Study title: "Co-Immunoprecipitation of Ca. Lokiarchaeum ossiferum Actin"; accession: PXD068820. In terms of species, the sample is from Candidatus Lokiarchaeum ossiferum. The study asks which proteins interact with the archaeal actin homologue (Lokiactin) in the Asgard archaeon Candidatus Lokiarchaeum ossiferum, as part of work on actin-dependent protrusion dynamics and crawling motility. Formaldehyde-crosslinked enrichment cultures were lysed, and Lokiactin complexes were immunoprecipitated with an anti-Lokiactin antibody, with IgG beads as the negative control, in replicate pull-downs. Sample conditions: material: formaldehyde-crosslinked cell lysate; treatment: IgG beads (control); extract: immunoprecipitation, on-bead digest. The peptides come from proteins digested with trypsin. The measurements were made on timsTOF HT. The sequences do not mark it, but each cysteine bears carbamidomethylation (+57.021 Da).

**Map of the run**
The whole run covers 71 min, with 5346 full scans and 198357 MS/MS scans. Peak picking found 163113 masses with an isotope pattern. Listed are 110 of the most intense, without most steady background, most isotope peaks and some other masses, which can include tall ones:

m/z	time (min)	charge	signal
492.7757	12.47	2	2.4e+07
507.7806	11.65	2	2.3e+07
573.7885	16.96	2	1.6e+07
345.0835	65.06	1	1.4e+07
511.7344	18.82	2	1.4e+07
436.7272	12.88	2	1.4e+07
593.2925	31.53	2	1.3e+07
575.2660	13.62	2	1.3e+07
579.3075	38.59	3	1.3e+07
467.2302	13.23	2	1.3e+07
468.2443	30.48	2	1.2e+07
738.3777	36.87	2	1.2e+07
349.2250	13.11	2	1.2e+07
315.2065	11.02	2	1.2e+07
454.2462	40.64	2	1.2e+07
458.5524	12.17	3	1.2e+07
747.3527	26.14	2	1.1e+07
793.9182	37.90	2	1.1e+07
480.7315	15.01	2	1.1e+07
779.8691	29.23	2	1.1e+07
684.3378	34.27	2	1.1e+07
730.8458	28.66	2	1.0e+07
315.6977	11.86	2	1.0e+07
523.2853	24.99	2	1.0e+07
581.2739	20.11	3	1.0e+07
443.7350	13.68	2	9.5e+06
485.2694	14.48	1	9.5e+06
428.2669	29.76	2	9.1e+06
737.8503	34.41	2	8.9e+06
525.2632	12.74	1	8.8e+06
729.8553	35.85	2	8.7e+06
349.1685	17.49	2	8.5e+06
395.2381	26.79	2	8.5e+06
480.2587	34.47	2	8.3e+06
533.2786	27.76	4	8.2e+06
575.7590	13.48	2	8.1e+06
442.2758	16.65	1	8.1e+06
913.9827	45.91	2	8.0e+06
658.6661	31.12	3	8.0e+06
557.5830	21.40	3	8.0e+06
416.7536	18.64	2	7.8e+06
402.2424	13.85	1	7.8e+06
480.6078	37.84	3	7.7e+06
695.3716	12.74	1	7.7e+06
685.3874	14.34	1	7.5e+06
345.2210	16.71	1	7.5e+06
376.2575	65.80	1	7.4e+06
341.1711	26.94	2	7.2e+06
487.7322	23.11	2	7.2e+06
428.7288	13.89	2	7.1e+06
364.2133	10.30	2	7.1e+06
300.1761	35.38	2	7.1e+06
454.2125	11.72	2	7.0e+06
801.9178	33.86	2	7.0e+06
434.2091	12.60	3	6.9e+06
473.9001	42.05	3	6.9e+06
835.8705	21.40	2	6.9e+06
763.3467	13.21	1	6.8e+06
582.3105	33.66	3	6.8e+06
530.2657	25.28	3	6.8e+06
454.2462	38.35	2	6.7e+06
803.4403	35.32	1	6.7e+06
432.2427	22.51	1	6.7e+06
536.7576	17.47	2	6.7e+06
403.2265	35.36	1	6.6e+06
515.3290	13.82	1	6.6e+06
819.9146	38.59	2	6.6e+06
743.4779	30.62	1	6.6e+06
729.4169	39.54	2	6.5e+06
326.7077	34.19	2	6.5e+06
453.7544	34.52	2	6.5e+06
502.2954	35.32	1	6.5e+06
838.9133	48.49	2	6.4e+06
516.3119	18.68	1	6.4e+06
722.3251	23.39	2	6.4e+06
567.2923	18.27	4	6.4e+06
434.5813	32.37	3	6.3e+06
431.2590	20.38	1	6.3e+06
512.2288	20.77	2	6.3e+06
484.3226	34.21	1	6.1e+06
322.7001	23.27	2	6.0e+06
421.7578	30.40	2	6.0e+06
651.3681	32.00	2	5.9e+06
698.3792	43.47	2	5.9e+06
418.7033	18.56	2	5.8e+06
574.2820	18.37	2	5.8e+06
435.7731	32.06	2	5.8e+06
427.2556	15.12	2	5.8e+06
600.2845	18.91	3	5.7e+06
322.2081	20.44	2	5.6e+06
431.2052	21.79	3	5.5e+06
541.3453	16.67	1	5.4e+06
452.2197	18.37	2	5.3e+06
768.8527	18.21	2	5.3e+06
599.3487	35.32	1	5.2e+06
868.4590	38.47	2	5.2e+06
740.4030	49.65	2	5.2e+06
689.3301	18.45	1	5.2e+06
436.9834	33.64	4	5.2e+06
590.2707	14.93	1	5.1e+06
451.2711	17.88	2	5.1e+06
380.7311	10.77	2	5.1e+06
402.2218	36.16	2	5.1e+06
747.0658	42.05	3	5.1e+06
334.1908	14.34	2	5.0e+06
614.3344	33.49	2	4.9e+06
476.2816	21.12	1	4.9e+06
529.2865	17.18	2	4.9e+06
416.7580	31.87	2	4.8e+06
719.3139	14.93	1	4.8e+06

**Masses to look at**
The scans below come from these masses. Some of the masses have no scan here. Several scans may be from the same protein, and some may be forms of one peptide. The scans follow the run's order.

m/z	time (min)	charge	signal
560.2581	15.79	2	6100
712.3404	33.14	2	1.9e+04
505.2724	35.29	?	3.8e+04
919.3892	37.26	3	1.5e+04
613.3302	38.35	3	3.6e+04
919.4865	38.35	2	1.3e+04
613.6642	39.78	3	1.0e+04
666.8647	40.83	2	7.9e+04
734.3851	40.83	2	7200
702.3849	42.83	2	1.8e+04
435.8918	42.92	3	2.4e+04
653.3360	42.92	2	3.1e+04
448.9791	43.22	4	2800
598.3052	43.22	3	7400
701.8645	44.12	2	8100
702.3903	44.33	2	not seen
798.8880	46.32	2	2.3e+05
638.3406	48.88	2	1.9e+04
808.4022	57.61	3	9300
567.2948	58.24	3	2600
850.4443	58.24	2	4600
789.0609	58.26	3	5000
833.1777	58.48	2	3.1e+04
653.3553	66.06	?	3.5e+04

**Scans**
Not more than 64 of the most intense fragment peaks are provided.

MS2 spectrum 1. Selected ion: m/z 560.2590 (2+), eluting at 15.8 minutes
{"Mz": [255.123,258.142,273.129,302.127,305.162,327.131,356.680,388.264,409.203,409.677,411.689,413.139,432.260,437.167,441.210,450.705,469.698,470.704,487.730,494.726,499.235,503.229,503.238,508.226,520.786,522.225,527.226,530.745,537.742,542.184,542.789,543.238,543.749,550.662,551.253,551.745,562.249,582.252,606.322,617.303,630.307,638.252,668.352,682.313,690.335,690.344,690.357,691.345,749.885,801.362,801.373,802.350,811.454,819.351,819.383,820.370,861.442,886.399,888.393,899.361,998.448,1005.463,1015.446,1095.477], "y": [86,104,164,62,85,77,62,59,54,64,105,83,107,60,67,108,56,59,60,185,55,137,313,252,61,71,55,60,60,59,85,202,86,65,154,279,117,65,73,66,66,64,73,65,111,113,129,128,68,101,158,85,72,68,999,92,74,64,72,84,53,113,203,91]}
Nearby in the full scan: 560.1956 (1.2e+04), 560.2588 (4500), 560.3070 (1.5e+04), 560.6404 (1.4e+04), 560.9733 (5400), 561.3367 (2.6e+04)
Peak assignments: 819.383: y6; 503.238: y7^2+; 551.745: parent-NH3^2+; 494.726: y7-NH3^2+; 801.373: y6-H2O; 551.253: parent-H2O^2+; 690.344: y5; 1005.463: y7; 432.260: y3; 258.142: y2-H2O; 802.350: y6-NH3; 413.139: b3-NH3; 542.184: b4-NH3
Interpretation: NWEEEREK (0.95)
Protein: GTP-binding protein (NEF87_000831, A0ABY6HM06)

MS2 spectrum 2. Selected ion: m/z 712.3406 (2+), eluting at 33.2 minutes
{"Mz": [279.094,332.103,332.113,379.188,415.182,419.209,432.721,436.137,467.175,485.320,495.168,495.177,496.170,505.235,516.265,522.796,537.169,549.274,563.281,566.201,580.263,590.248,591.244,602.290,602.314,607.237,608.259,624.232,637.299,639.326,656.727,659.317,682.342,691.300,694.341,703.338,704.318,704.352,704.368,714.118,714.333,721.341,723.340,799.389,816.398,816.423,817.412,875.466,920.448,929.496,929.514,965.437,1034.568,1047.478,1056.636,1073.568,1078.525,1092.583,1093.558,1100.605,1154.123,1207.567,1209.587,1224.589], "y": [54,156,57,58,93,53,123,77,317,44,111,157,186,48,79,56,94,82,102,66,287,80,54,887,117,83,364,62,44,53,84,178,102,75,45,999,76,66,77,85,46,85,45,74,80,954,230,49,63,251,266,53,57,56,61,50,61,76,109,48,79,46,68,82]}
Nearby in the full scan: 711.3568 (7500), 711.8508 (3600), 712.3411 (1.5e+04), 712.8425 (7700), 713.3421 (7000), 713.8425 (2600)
Peak assignments: 703.338: y6; 816.423: y7; 602.290: y5; 608.259: b5; 467.175: a4; 580.263: a5; 929.496: y8; 495.168: b4; 721.341: b6; 590.248: b5-H2O; 1092.583: y9; 799.389: y7-NH3; 332.113: b3; 1047.478: b9; 505.235: y4
Interpretation: SEDYIITPQSDR (0.99)
Protein: Formate dehydrogenase subunit beta (NEF87_000179, A0ABY6HMU2)

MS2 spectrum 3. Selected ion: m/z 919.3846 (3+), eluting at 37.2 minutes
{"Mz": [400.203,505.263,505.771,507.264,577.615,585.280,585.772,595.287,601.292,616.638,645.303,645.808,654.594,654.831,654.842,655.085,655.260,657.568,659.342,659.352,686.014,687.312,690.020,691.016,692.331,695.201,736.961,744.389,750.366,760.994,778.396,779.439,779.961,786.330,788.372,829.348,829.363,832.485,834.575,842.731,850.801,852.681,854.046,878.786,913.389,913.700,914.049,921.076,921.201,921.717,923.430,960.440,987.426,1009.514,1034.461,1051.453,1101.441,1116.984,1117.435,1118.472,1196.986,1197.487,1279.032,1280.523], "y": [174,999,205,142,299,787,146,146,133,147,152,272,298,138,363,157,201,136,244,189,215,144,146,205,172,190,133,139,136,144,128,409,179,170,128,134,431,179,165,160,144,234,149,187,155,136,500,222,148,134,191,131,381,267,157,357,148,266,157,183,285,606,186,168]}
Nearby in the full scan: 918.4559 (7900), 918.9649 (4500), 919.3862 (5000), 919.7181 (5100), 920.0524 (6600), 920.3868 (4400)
Peak assignments: 505.263: y9^2+; 585.280: y10^2+; 1197.487: y20^2+ 13C; 829.363: y14^2+; 987.426: y17^2+; 1051.453: y18^2+; 1196.986: y20^2+; 1009.514: y9; 1116.984: y19^2+; 852.681: y21^3+; 655.260: b5; 692.331: y12^2+; 913.389: parent-H2O^3+
Interpretation: LSYCMQCGVCNDVCPISQQHGSR (0.90)
Protein: H(2):CoB-CoM heterodisulfide,ferredoxin reductase subunit C (NEF87_001641, A0ABY6HPB4)

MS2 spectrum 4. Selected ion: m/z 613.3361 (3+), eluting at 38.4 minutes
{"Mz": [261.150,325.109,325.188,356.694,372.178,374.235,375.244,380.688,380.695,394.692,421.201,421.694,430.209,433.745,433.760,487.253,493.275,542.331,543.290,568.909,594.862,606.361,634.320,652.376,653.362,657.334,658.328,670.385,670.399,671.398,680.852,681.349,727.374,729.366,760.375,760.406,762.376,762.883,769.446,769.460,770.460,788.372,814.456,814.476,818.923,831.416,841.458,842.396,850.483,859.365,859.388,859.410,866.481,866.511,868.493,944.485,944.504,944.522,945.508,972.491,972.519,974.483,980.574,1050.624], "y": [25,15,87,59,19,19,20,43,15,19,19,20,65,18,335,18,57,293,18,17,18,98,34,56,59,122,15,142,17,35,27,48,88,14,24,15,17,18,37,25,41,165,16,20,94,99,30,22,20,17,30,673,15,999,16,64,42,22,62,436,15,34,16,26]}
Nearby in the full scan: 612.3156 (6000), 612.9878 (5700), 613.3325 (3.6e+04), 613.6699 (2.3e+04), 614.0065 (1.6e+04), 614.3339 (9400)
Peak assignments: 866.511: y8; 859.410: b8; 972.491: b9; 433.760: y8^2+; 542.331: y5; 788.372: b7; 670.385: y6; 657.334: b6; 831.416: a8; 606.361: int. PVQPAI; 325.188: int. PVQ; 430.209: b8^2+; 653.362: y6-NH3; 493.275: int. PVQPA; 944.504: a9; 1050.624: y10; 769.460: y7; 760.375: a7; 421.694: b8-NH3^2+; 421.201: b8-H2O^2+; 394.692: b7^2+
Interpretation: TIRDNGMAIPVQPAINK (0.99)
Protein: H(2):CoB-CoM heterodisulfide,ferredoxin reductase subunit C (NEF87_001641, A0ABY6HPB4)

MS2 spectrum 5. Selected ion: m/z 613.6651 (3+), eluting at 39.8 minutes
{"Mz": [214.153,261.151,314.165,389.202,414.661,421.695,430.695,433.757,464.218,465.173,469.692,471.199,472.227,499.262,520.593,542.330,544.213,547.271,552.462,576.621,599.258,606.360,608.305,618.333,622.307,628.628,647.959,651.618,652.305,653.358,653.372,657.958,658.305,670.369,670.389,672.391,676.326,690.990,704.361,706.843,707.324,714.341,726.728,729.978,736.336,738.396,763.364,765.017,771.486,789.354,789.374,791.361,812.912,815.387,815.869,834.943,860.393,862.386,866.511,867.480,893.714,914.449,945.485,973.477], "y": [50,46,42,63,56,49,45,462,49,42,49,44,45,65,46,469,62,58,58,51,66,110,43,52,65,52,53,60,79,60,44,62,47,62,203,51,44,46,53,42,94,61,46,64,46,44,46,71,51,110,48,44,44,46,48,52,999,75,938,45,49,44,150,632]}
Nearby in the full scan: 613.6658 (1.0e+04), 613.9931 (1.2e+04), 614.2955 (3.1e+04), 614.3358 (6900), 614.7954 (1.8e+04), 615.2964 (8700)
Against scan 4, the neutral mass is about 0.99 Da heavier. Recurring here: that scan's y5, y6, y8 and y8^2+. Moved by the same mass, divided by the ion's charge: scan 4's b7 to 789.354, b8 to 860.393, b8^2+ to 430.695, b9 to 973.477.
Peak assignments: 860.393: b8; 866.511: y8; 973.477: b9; 542.330: y5; 433.757: y8^2+; 670.389: y6; 945.485: a9; 606.360: int. PVQPAI; 789.354: b7; 653.358: y6-NH3; 421.695: b8-H2O^2+; 658.305: b6; 261.151: y2; 430.695: b8^2+; 812.912: y15^2+
Interpretation: TIRDN(+0.98)GMAIPVQPAINK (0.90)
Protein: H(2):CoB-CoM heterodisulfide,ferredoxin reductase subunit C (NEF87_001641, A0ABY6HPB4)

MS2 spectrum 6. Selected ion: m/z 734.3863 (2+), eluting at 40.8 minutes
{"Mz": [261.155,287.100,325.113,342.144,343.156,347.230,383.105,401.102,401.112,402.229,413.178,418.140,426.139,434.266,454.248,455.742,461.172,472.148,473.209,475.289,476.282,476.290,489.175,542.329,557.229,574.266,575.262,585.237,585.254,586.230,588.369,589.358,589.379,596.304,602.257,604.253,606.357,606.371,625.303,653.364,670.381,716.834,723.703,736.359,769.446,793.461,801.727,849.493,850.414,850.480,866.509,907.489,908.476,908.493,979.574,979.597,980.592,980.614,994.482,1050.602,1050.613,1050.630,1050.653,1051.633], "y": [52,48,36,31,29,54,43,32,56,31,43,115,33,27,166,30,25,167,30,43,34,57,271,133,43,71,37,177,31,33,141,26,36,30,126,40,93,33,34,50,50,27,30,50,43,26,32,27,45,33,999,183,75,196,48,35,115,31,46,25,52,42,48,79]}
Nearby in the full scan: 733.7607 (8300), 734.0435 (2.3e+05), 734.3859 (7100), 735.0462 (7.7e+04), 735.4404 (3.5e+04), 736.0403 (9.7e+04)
Compared with scan 4, this peptide measures about 370.23 Da lighter. Recurring here: that scan's y5, y6, y7, y8 and y10. Moved by the same mass: scan 4's b6 to 287.100 (b3 here), b7 to 418.140 (b4 here), b8 to 489.175 (b5 here), b9 to 602.257 (b6 here).
Peak assignments: 866.509: y8; 489.175: b5; 585.237: b6-NH3; 472.148: b5-NH3; 542.329: y5; 602.257: b6; 418.140: b4; 606.357: int. PVQPAI; 574.266: a6; 401.112: b4-NH3; 261.155: y2; 670.381: y6; 653.364: y6-NH3; 287.100: b3; 769.446: y7; 1050.630: y10; 979.597: y9; 849.493: y8-NH3
Interpretation: DNGMAIPVQPAINK (0.99)
Protein: H(2):CoB-CoM heterodisulfide,ferredoxin reductase subunit C (NEF87_001641, A0ABY6HPB4)

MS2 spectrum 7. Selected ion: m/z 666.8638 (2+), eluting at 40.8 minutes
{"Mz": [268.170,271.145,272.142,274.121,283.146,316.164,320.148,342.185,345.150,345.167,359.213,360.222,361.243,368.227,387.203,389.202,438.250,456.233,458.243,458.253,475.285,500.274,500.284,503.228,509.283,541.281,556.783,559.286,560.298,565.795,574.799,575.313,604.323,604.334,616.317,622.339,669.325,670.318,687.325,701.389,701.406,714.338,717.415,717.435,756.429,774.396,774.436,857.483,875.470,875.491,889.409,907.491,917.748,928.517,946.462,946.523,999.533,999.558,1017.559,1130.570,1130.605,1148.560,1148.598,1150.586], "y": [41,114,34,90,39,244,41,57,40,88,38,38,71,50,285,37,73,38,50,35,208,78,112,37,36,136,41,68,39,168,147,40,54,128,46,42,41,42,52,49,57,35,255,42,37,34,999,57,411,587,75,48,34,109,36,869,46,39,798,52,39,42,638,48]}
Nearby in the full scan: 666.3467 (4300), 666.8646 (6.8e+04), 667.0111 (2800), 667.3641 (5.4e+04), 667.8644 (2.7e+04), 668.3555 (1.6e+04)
Peak assignments: 774.436: y7; 946.523: y9; 1017.559: y10; 1148.598: y11; 875.491: y8; 387.203: b4; 717.415: y6; 316.164: b3; 475.285: y4; 565.795: y11-H2O^2+; 574.799: y11^2+; 541.281: b6-H2O; 604.334: y5; 928.517: y9-H2O; 274.121: int. MAA; 500.274: y10-H2O^2+; 438.250: y8^2+; 361.243: y3; 559.286: b6; 857.483: y8-H2O; 1130.570: y11-H2O; 458.243: b5; 616.317: b7; 622.339: y12-H2O^2+; 999.558: y10-H2O; 359.213: y6^2+; 756.429: y7-H2O; 509.283: y10^2+; 458.253: y4-NH3
Interpretation: AIMAATGIENTIK (0.99)
Protein: H(2):CoB-CoM heterodisulfide,ferredoxin reductase subunit C (NEF87_001641, A0ABY6HPB4)

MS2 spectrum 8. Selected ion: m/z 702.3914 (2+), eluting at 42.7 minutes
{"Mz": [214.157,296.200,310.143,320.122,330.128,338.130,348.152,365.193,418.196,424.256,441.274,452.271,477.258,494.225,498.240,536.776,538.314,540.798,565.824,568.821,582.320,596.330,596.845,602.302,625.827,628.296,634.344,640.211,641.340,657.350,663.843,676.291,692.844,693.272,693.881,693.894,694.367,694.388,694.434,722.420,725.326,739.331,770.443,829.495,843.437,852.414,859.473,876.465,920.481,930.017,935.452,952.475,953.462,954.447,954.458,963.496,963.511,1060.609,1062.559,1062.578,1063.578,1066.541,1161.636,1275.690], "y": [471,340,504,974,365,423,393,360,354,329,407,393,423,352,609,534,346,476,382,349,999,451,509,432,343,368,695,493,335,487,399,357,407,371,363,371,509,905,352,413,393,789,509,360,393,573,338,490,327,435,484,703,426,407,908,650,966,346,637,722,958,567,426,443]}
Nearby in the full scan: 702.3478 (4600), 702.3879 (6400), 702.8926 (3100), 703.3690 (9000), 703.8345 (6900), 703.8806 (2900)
Peak assignments: 634.344: y6; 963.496: y9; 1062.559: y10; 770.443: b7; 876.465: y8; 657.350: b6; 1275.690: y12; 1161.636: y11; 441.274: b4; 693.881: parent-NH3^2+; 424.256: b4-NH3
Interpretation: KNVVSEILSGTEK (0.99)
Protein: Formate dehydrogenase subunit beta (NEF87_000179, A0ABY6HMU2)

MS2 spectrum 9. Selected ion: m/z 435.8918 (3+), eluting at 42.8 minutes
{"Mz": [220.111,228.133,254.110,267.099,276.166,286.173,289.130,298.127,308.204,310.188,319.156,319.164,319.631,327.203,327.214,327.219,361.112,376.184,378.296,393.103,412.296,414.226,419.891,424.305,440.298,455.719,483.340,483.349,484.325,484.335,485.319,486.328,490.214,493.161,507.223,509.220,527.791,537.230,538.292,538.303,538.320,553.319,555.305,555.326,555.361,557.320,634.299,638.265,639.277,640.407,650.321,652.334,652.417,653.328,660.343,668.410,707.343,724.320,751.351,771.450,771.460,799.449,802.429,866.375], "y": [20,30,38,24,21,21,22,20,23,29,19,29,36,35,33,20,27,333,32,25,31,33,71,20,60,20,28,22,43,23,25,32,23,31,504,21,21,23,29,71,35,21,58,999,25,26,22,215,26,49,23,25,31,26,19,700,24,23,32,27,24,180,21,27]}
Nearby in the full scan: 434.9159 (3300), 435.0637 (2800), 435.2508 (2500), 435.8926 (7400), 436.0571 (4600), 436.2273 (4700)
Peak assignments: 555.326: b5; 668.410: b6; 507.223: y5; 376.184: y4; 638.265: y6; 799.449: b7; 538.303: b5-NH3; 440.298: b4; 327.214: b3; 751.351: y7; 310.188: b3-NH3; 319.164: y3; 866.375: y8; 771.460: a7
Interpretation: RAVLDLMMGGDK (0.99)
Protein: H(2):CoB-CoM heterodisulfide,ferredoxin reductase subunit C (NEF87_001641, A0ABY6HPB4)

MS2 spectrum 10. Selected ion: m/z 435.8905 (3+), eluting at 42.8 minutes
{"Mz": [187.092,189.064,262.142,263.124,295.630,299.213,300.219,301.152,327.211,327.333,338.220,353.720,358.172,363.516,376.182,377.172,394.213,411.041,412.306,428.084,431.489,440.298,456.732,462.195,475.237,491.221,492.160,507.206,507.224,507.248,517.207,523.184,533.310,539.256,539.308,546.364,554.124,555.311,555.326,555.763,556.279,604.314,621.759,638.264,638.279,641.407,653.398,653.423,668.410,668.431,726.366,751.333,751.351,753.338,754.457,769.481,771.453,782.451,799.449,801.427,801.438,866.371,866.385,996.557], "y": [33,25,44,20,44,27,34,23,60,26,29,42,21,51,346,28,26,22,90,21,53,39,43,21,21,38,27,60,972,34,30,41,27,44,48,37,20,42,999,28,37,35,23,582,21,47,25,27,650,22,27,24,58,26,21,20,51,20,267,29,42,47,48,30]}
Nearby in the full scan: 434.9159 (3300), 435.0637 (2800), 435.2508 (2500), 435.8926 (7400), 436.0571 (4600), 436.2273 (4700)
Same precursor as scan 9 and at about the same time. The peaks in common include scan 9's b5, b6, b7, y4, y5, y6, y7 and y8.
Peak assignments: 555.326: b5; 507.224: y5; 668.410: b6; 638.264: y6; 376.182: y4; 799.449: b7; 412.306: a4; 327.211: b3; 751.351: y7; 771.453: a7; 866.371: y8; 262.142: y2; 440.298: b4; 301.152: y3-H2O; 358.172: y4-H2O
Interpretation: RAVLDLMMGGDK (0.99)
Protein: H(2):CoB-CoM heterodisulfide,ferredoxin reductase subunit C (NEF87_001641, A0ABY6HPB4)

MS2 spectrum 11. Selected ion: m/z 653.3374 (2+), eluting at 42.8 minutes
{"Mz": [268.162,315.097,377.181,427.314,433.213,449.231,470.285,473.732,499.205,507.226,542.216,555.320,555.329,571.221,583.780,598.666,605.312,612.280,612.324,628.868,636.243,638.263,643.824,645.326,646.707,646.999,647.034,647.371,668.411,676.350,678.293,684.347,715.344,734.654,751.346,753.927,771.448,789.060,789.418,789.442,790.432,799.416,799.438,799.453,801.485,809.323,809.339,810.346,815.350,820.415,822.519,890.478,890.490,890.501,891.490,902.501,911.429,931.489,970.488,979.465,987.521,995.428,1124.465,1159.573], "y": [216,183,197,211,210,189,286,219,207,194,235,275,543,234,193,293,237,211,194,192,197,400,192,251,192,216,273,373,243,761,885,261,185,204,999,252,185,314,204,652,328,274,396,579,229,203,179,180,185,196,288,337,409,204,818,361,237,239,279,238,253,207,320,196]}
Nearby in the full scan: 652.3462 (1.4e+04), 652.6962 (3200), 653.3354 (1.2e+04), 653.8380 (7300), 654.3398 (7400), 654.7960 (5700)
The same neutral mass as scan 9, in a different charge state and at about the same time. Shared peaks include that scan's b5, b6, b7, y5, y6 and y7.
Peak assignments: 751.346: y7; 799.453: b7; 555.329: b5; 638.263: y6; 970.488: b9-NH3; 987.521: b9; 668.411: b6; 979.465: y9; 1159.573: b11; 507.226: y5
Interpretation: RAVLDLMMGGDK (0.99)
Protein: H(2):CoB-CoM heterodisulfide,ferredoxin reductase subunit C (NEF87_001641, A0ABY6HPB4)

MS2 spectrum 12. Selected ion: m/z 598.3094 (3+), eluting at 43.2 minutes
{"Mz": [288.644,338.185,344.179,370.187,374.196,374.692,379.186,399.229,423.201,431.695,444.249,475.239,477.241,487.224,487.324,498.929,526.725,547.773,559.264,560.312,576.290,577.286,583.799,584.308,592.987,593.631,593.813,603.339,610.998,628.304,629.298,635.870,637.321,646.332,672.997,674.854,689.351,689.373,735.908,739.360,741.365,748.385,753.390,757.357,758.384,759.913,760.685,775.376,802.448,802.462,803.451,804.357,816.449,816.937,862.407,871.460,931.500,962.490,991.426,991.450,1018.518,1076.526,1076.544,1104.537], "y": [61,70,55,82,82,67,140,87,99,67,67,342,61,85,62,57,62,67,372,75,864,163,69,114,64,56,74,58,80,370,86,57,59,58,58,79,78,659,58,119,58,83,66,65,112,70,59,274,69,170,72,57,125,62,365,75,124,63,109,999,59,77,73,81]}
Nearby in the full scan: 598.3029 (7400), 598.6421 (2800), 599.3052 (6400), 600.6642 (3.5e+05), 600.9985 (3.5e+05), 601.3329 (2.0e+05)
Peak assignments: 991.450: b8; 576.290: y4; 689.373: y5; 559.264: y4-NH3; 628.304: b5; 862.407: b7; 475.239: y3; 775.376: b6; 802.462: y6; 379.186: b6-H2O^2+; 931.500: y7; 423.201: b7-NH3^2+; 399.229: b3; 487.224: b8-H2O^2+; 1104.537: b9; 1076.544: a9; 338.185: y2; 757.357: b6-H2O; 288.644: y4^2+; 1018.518: y8
Interpretation: LRENDFSEIITHYR (0.99)
Protein: ABC transporter ATP-binding protein (NEF87_000986, A0ABY6HQ73)

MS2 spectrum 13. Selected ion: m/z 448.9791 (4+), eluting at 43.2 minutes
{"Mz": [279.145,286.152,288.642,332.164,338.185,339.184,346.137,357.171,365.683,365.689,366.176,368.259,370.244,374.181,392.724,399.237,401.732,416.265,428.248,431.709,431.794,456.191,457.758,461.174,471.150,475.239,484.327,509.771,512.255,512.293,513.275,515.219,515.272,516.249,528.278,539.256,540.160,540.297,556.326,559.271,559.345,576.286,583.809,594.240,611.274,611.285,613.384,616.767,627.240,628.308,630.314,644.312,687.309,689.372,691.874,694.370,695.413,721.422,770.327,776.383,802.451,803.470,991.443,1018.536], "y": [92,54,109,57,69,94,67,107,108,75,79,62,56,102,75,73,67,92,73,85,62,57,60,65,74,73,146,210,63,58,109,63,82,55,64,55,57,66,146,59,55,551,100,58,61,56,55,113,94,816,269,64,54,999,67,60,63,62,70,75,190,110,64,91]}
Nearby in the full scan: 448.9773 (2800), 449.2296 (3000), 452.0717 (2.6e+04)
The same neutral mass as scan 12, at another charge and at about the same time. Recurring here: that scan's b5, b8, y2, y3, y4, y5, y6 and y8.
Peak assignments: 689.372: y5; 628.308: b5; 576.286: y4; 509.771: y8^2+; 802.451: y6; 513.275: b4; 1018.536: y8; 431.709: b7^2+; 392.724: y6-H2O^2+; 399.237: b3; 475.239: y3; 338.185: y2; 401.732: y6^2+; 991.443: b8; 515.219: int. REND; 611.274: b5-NH3; 559.271: y4-NH3; 286.152: int. RE
Interpretation: LRENDFSEIITHYR (0.99)
Protein: ABC transporter ATP-binding protein (NEF87_000986, A0ABY6HQ73)

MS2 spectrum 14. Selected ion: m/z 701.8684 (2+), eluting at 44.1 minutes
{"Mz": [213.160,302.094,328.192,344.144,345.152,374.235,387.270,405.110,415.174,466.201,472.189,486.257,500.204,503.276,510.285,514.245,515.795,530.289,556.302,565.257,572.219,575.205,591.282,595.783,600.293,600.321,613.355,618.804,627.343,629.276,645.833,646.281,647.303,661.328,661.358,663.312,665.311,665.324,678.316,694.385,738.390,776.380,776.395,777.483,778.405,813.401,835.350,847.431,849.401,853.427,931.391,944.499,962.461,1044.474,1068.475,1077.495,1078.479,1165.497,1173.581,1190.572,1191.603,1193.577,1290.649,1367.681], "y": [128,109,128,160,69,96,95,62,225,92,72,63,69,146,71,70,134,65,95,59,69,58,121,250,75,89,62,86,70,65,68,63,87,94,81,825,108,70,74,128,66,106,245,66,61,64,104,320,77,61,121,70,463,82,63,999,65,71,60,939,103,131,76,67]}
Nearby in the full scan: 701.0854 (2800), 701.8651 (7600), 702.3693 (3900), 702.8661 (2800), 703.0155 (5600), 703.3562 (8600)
Peak assignments: 1077.495: y9; 1190.572: y10; 663.312: y5; 962.461: y8; 847.431: y7; 595.783: y10^2+; 776.395: y6; 344.144: int. IDD; 503.276: y4; 213.160: b2; 374.235: y3; 556.302: b5; 627.343: b6; 486.257: y4-NH3; 646.281: y5-NH3
Interpretation: IVIDDAICENLK (0.99)
Protein: Proteasome assembly chaperone family protein (NEF87_004525, A0ABY6HXJ8)

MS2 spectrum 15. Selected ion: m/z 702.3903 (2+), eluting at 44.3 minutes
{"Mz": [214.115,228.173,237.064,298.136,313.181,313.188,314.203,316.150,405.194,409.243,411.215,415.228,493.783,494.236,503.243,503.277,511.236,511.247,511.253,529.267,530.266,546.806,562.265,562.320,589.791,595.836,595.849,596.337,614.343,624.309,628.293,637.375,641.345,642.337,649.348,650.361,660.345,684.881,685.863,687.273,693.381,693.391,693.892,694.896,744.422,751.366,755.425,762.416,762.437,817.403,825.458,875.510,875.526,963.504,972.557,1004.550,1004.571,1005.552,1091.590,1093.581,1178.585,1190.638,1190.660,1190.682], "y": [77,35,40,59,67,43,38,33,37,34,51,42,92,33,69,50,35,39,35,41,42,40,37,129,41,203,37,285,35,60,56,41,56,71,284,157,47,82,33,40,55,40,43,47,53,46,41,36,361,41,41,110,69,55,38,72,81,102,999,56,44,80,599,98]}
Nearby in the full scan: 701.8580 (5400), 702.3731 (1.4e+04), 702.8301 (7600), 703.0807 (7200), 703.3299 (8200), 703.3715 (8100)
Peak assignments: 1091.590: y10; 1190.660: y11; 762.437: y7; 596.337: y11^2+ 13C; 649.348: y6; 595.836: y11^2+; 562.320: y5; 493.783: y9-H2O^2+; 1004.571: y9; 214.115: b2; 642.337: b6; 875.526: y8; 693.381: parent-H2O^2+; 744.422: y7-H2O; 313.188: b3; 529.267: b5; 755.425: b7; 511.253: b5-H2O; 316.150: int. VSE
Interpretation: NVVSEILSGTEKK (0.99)
Protein: Formate dehydrogenase subunit beta (NEF87_000179, A0ABY6HMU2)

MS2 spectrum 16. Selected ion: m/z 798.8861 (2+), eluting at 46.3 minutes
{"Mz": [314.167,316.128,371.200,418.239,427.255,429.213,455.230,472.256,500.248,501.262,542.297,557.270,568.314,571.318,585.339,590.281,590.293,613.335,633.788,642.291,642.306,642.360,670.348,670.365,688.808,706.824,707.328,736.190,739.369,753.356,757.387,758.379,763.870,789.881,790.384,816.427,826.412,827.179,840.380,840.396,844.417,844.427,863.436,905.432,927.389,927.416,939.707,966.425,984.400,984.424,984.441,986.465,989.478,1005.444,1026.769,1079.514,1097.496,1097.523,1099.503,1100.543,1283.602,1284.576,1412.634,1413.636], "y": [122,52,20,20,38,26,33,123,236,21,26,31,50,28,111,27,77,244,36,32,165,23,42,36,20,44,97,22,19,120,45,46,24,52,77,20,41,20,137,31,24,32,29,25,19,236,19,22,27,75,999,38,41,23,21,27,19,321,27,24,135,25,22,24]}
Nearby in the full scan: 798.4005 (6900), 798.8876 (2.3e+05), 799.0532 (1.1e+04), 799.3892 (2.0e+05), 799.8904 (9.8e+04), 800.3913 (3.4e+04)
Peak assignments: none made
Interpretation: no peptide assigned

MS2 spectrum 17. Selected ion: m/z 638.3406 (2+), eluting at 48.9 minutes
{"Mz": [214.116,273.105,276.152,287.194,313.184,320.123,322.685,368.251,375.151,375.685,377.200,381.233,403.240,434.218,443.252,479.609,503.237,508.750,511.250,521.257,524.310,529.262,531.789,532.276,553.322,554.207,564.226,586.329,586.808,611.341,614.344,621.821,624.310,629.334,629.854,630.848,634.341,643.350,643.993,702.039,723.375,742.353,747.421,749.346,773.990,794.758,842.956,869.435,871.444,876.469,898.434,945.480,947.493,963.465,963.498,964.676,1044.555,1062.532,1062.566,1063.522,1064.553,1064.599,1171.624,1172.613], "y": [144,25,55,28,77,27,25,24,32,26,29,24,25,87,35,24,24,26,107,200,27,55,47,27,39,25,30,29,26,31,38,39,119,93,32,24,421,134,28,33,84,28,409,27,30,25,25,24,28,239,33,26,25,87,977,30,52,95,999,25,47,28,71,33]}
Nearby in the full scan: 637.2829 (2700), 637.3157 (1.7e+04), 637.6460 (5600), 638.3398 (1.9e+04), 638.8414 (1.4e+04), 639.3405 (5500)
Relative to scan 15, this peptide measures about 128.10 Da lighter. Shared peaks include that scan's b2, b3 and b5. Shifted by that mass: that scan's y5 to 434.218 (y4 here), y6 to 521.257 (y5 here), y7 to 634.341 (y6 here), y8 to 747.421 (y7 here), y9 to 876.469 (y8 here).
Peak assignments: 1062.566: y10; 963.498: y9; 634.341: y6; 747.421: y7; 876.469: y8; 521.257: y5; 214.116: b2; 511.250: b5-H2O; 629.334: parent-H2O^2+; 434.218: y4; 313.184: b3; 529.262: b5; 276.152: y2; 1044.555: y10-H2O; 531.789: y10^2+; 443.252: int. SEIL; 375.151: int. SGTE; 377.200: y3; 945.480: y9-H2O; 503.237: y5-H2O
Interpretation: NVVSEILSGTEK (0.99)
Protein: Formate dehydrogenase subunit beta (NEF87_000179, A0ABY6HMU2)

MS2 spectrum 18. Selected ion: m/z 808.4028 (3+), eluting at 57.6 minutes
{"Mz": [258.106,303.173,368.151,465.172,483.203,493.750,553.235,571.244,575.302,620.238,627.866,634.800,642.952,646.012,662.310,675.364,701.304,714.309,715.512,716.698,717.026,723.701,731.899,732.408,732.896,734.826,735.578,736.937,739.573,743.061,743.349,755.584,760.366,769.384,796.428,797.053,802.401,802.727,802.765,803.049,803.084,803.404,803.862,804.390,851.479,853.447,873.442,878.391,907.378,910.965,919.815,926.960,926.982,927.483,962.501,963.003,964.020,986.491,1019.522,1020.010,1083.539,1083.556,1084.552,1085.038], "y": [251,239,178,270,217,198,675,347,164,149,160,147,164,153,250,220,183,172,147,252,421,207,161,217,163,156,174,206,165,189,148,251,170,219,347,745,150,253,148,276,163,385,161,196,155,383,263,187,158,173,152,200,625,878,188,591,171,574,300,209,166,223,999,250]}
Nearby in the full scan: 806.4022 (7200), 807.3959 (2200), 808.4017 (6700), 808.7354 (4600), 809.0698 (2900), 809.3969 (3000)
Peak assignments: 927.483: y15^2+ 13C; 553.235: b5-H2O; 926.982: y15^2+; 986.491: y8; 853.447: y14^2+; 571.244: b5; 796.428: y13^2+; 1019.522: y17^2+; 802.727: parent-NH3^3+; 258.106: b2; 662.310: y5; 303.173: y2; 1083.556: y18^2+; 675.364: y11^2+; 493.750: y8^2+; 962.501: y16^2+; 731.899: y12^2+; 802.401: parent-H2O^3+
Interpretation: EQQNAFNEILHLPNLTEEQR (0.75); else other (0.25)

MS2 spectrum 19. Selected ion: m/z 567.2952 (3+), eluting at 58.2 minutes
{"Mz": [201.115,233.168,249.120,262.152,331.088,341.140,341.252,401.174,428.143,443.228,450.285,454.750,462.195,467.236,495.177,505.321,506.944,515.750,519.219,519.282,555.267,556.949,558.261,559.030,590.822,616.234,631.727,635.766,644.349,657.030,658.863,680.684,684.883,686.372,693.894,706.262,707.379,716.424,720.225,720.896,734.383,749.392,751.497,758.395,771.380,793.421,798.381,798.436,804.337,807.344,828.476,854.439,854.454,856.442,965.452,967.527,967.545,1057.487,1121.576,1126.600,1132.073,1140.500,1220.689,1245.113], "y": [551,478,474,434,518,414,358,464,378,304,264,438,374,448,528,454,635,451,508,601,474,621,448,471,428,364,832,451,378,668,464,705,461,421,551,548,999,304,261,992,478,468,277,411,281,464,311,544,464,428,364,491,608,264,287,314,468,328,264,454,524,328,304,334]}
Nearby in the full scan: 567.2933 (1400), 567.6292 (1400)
Peak assignments: 707.379: y5; 854.454: y6; 749.392: y12-NH3^2+; 793.421: y13^2+; 558.261: b5-NH3; 462.195: b4; 967.527: y7; 1220.689: y10-H2O; 450.285: y3
Interpretation: NAEFIGTLFEQFRK (0.90)
Protein: ABC transporter ATP-binding protein (NEF87_000986, A0ABY6HQ73)

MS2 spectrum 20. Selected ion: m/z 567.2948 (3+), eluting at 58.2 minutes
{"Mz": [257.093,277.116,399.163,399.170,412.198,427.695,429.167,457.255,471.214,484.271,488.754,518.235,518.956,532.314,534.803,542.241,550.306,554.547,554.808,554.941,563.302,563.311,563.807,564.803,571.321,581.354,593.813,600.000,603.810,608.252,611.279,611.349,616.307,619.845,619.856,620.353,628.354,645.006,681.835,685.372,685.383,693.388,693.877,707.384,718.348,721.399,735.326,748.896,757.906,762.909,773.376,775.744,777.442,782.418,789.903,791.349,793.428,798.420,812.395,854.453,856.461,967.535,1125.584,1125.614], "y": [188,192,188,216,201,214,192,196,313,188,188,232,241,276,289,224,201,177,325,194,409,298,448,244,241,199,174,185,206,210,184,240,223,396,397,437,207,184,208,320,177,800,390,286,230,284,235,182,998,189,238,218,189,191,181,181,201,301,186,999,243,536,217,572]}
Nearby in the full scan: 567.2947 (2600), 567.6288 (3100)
The same precursor as scan 19 and at about the same time. Shared peaks include that scan's y5, y6, y7 and y13^2+.
Peak assignments: 854.453: y6; 757.906: y12^2+; 693.388: y11^2+; 1125.614: y9; 967.535: y7; 563.807: y9^2+ 13C; 563.302: y9^2+; 619.845: y10^2+; 534.803: y8^2+; 707.384: y5; 793.428: y13^2+; 484.271: y7^2+; 748.896: y12-H2O^2+
Interpretation: NAEFIGTLFEQFRK (0.99)
Protein: ABC transporter ATP-binding protein (NEF87_000986, A0ABY6HQ73)

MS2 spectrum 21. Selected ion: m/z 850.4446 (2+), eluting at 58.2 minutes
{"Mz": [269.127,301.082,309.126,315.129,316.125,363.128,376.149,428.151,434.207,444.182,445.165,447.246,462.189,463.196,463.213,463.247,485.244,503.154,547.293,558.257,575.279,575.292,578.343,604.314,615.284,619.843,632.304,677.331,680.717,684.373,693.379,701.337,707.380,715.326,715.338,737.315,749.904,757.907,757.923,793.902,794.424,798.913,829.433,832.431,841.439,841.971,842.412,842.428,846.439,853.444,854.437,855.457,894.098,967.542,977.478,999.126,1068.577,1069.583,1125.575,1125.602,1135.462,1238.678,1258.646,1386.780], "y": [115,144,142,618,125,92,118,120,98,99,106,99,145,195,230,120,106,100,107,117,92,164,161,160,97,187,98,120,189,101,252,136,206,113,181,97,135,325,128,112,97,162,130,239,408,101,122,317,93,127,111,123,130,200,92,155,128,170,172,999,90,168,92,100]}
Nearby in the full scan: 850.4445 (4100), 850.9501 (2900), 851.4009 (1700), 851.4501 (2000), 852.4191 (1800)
Same neutral mass as scan 19, in a different charge state and at about the same time. Recurring here: that scan's y5, y6 and y7.
Peak assignments: 1125.602: y9; 315.129: b3; 841.439: parent-H2O^2+; 757.907: y12^2+; 693.379: y11^2+; 707.380: y5; 967.542: y7; 619.843: y10^2+; 715.338: b7-H2O; 1069.583: y8 13C; 1238.678: y10; 578.343: y4; 1068.577: y8; 558.257: b5-NH3; 854.437: y6; 445.165: b4-NH3; 684.373: y11-H2O^2+; 444.182: b4-H2O; 632.304: b6; 615.284: b6-NH3; 846.439: b8; 575.279: b5
Interpretation: NAEFIGTLFEQFRK (0.99)
Protein: ABC transporter ATP-binding protein (NEF87_000986, A0ABY6HQ73)

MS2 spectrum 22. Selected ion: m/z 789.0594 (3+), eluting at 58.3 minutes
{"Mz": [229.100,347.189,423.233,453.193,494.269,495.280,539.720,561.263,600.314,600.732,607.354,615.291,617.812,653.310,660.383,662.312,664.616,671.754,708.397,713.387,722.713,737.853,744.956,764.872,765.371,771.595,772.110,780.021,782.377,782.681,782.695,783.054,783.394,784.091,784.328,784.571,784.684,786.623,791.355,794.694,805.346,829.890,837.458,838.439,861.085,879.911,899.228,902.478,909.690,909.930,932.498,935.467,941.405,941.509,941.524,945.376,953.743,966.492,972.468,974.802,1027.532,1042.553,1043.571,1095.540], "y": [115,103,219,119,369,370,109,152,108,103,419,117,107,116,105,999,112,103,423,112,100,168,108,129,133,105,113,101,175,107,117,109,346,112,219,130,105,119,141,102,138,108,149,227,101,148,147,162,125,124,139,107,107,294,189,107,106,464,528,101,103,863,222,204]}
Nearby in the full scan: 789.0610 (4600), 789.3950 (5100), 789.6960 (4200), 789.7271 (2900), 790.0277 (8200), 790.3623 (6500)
Peak assignments: 662.312: y11^2+; 1042.553: b9; 966.492: y8; 708.397: y6; 607.354: y5; 494.269: y4; 783.394: parent-NH3^3+; 941.509: b8; 423.233: y3; 1095.540: y9; 837.458: y7; 879.911: b15^2+; 765.371: b13^2+ 13C; 764.872: b13^2+; 653.310: y11-H2O^2+; 229.100: int. PM; 713.387: b6; 783.054: parent-H2O^3+; 600.314: b5
Interpretation: VYLSHIDITPMEEETLATFR (0.99)
Protein: ABC transporter ATP-binding protein (NEF87_000986, A0ABY6HQ73)

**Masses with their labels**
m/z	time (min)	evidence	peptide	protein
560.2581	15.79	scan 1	NWEEEREK	GTP-binding protein (A0ABY6HM06)
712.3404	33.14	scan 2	SEDYIITPQSDR	Formate dehydrogenase subunit beta (A0ABY6HMU2)
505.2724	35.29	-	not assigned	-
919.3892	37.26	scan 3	LSYCMQCGVCNDVCPISQQHGSR	H(2):CoB-CoM heterodisulfide,ferredoxin reductase subunit C (A0ABY6HPB4)
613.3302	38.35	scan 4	TIRDNGMAIPVQPAINK	H(2):CoB-CoM heterodisulfide,ferredoxin reductase subunit C (A0ABY6HPB4)
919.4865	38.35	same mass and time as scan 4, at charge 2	TIRDNGMAIPVQPAINK	H(2):CoB-CoM heterodisulfide,ferredoxin reductase subunit C (A0ABY6HPB4)
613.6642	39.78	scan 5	TIRDN(+0.98)GMAIPVQPAINK	H(2):CoB-CoM heterodisulfide,ferredoxin reductase subunit C (A0ABY6HPB4)
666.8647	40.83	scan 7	AIMAATGIENTIK	H(2):CoB-CoM heterodisulfide,ferredoxin reductase subunit C (A0ABY6HPB4)
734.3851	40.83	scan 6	DNGMAIPVQPAINK	H(2):CoB-CoM heterodisulfide,ferredoxin reductase subunit C (A0ABY6HPB4)
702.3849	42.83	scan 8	KNVVSEILSGTEK	Formate dehydrogenase subunit beta (A0ABY6HMU2)
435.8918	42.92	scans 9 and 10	RAVLDLMMGGDK	H(2):CoB-CoM heterodisulfide,ferredoxin reductase subunit C (A0ABY6HPB4)
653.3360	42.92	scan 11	RAVLDLMMGGDK	H(2):CoB-CoM heterodisulfide,ferredoxin reductase subunit C (A0ABY6HPB4)
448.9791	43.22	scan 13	LRENDFSEIITHYR	ABC transporter ATP-binding protein (A0ABY6HQ73)
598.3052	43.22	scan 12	LRENDFSEIITHYR	ABC transporter ATP-binding protein (A0ABY6HQ73)
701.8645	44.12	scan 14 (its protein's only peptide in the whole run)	IVIDDAICENLK	Proteasome assembly chaperone family protein (A0ABY6HXJ8) (rests on one peptide)
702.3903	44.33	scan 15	NVVSEILSGTEKK	Formate dehydrogenase subunit beta (A0ABY6HMU2)
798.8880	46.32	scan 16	not assigned	-
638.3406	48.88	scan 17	NVVSEILSGTEK	Formate dehydrogenase subunit beta (A0ABY6HMU2)
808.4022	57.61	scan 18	EQQNAFNEILHLPNLTEEQR (uncertain)	-
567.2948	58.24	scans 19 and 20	NAEFIGTLFEQFRK	ABC transporter ATP-binding protein (A0ABY6HQ73)
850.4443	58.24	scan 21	NAEFIGTLFEQFRK	ABC transporter ATP-binding protein (A0ABY6HQ73)
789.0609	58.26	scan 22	VYLSHIDITPMEEETLATFR	ABC transporter ATP-binding protein (A0ABY6HQ73)
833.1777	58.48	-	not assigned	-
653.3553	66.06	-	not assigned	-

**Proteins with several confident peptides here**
- Scans 2, 8, 15 and 17: 4 peptides of Formate dehydrogenase subunit beta (NEF87_000179, A0ABY6HMU2). These scans cover residues 20-33 and 197-208 of its 360 residues.
- Scans 3, 4, 5, 6, 7, 9, 10 and 11: 5 peptides of H(2):CoB-CoM heterodisulfide,ferredoxin reductase subunit C (NEF87_001641, A0ABY6HPB4). These scans cover residues 10-44, 119-135 and 155-167 of its 174 residues.
- Scans 12, 13, 19, 20, 21 and 22: 3 peptides of ABC transporter ATP-binding protein (NEF87_000986, A0ABY6HQ73). These scans cover residues 4-17, 88-107 and 202-215 of its 278 residues.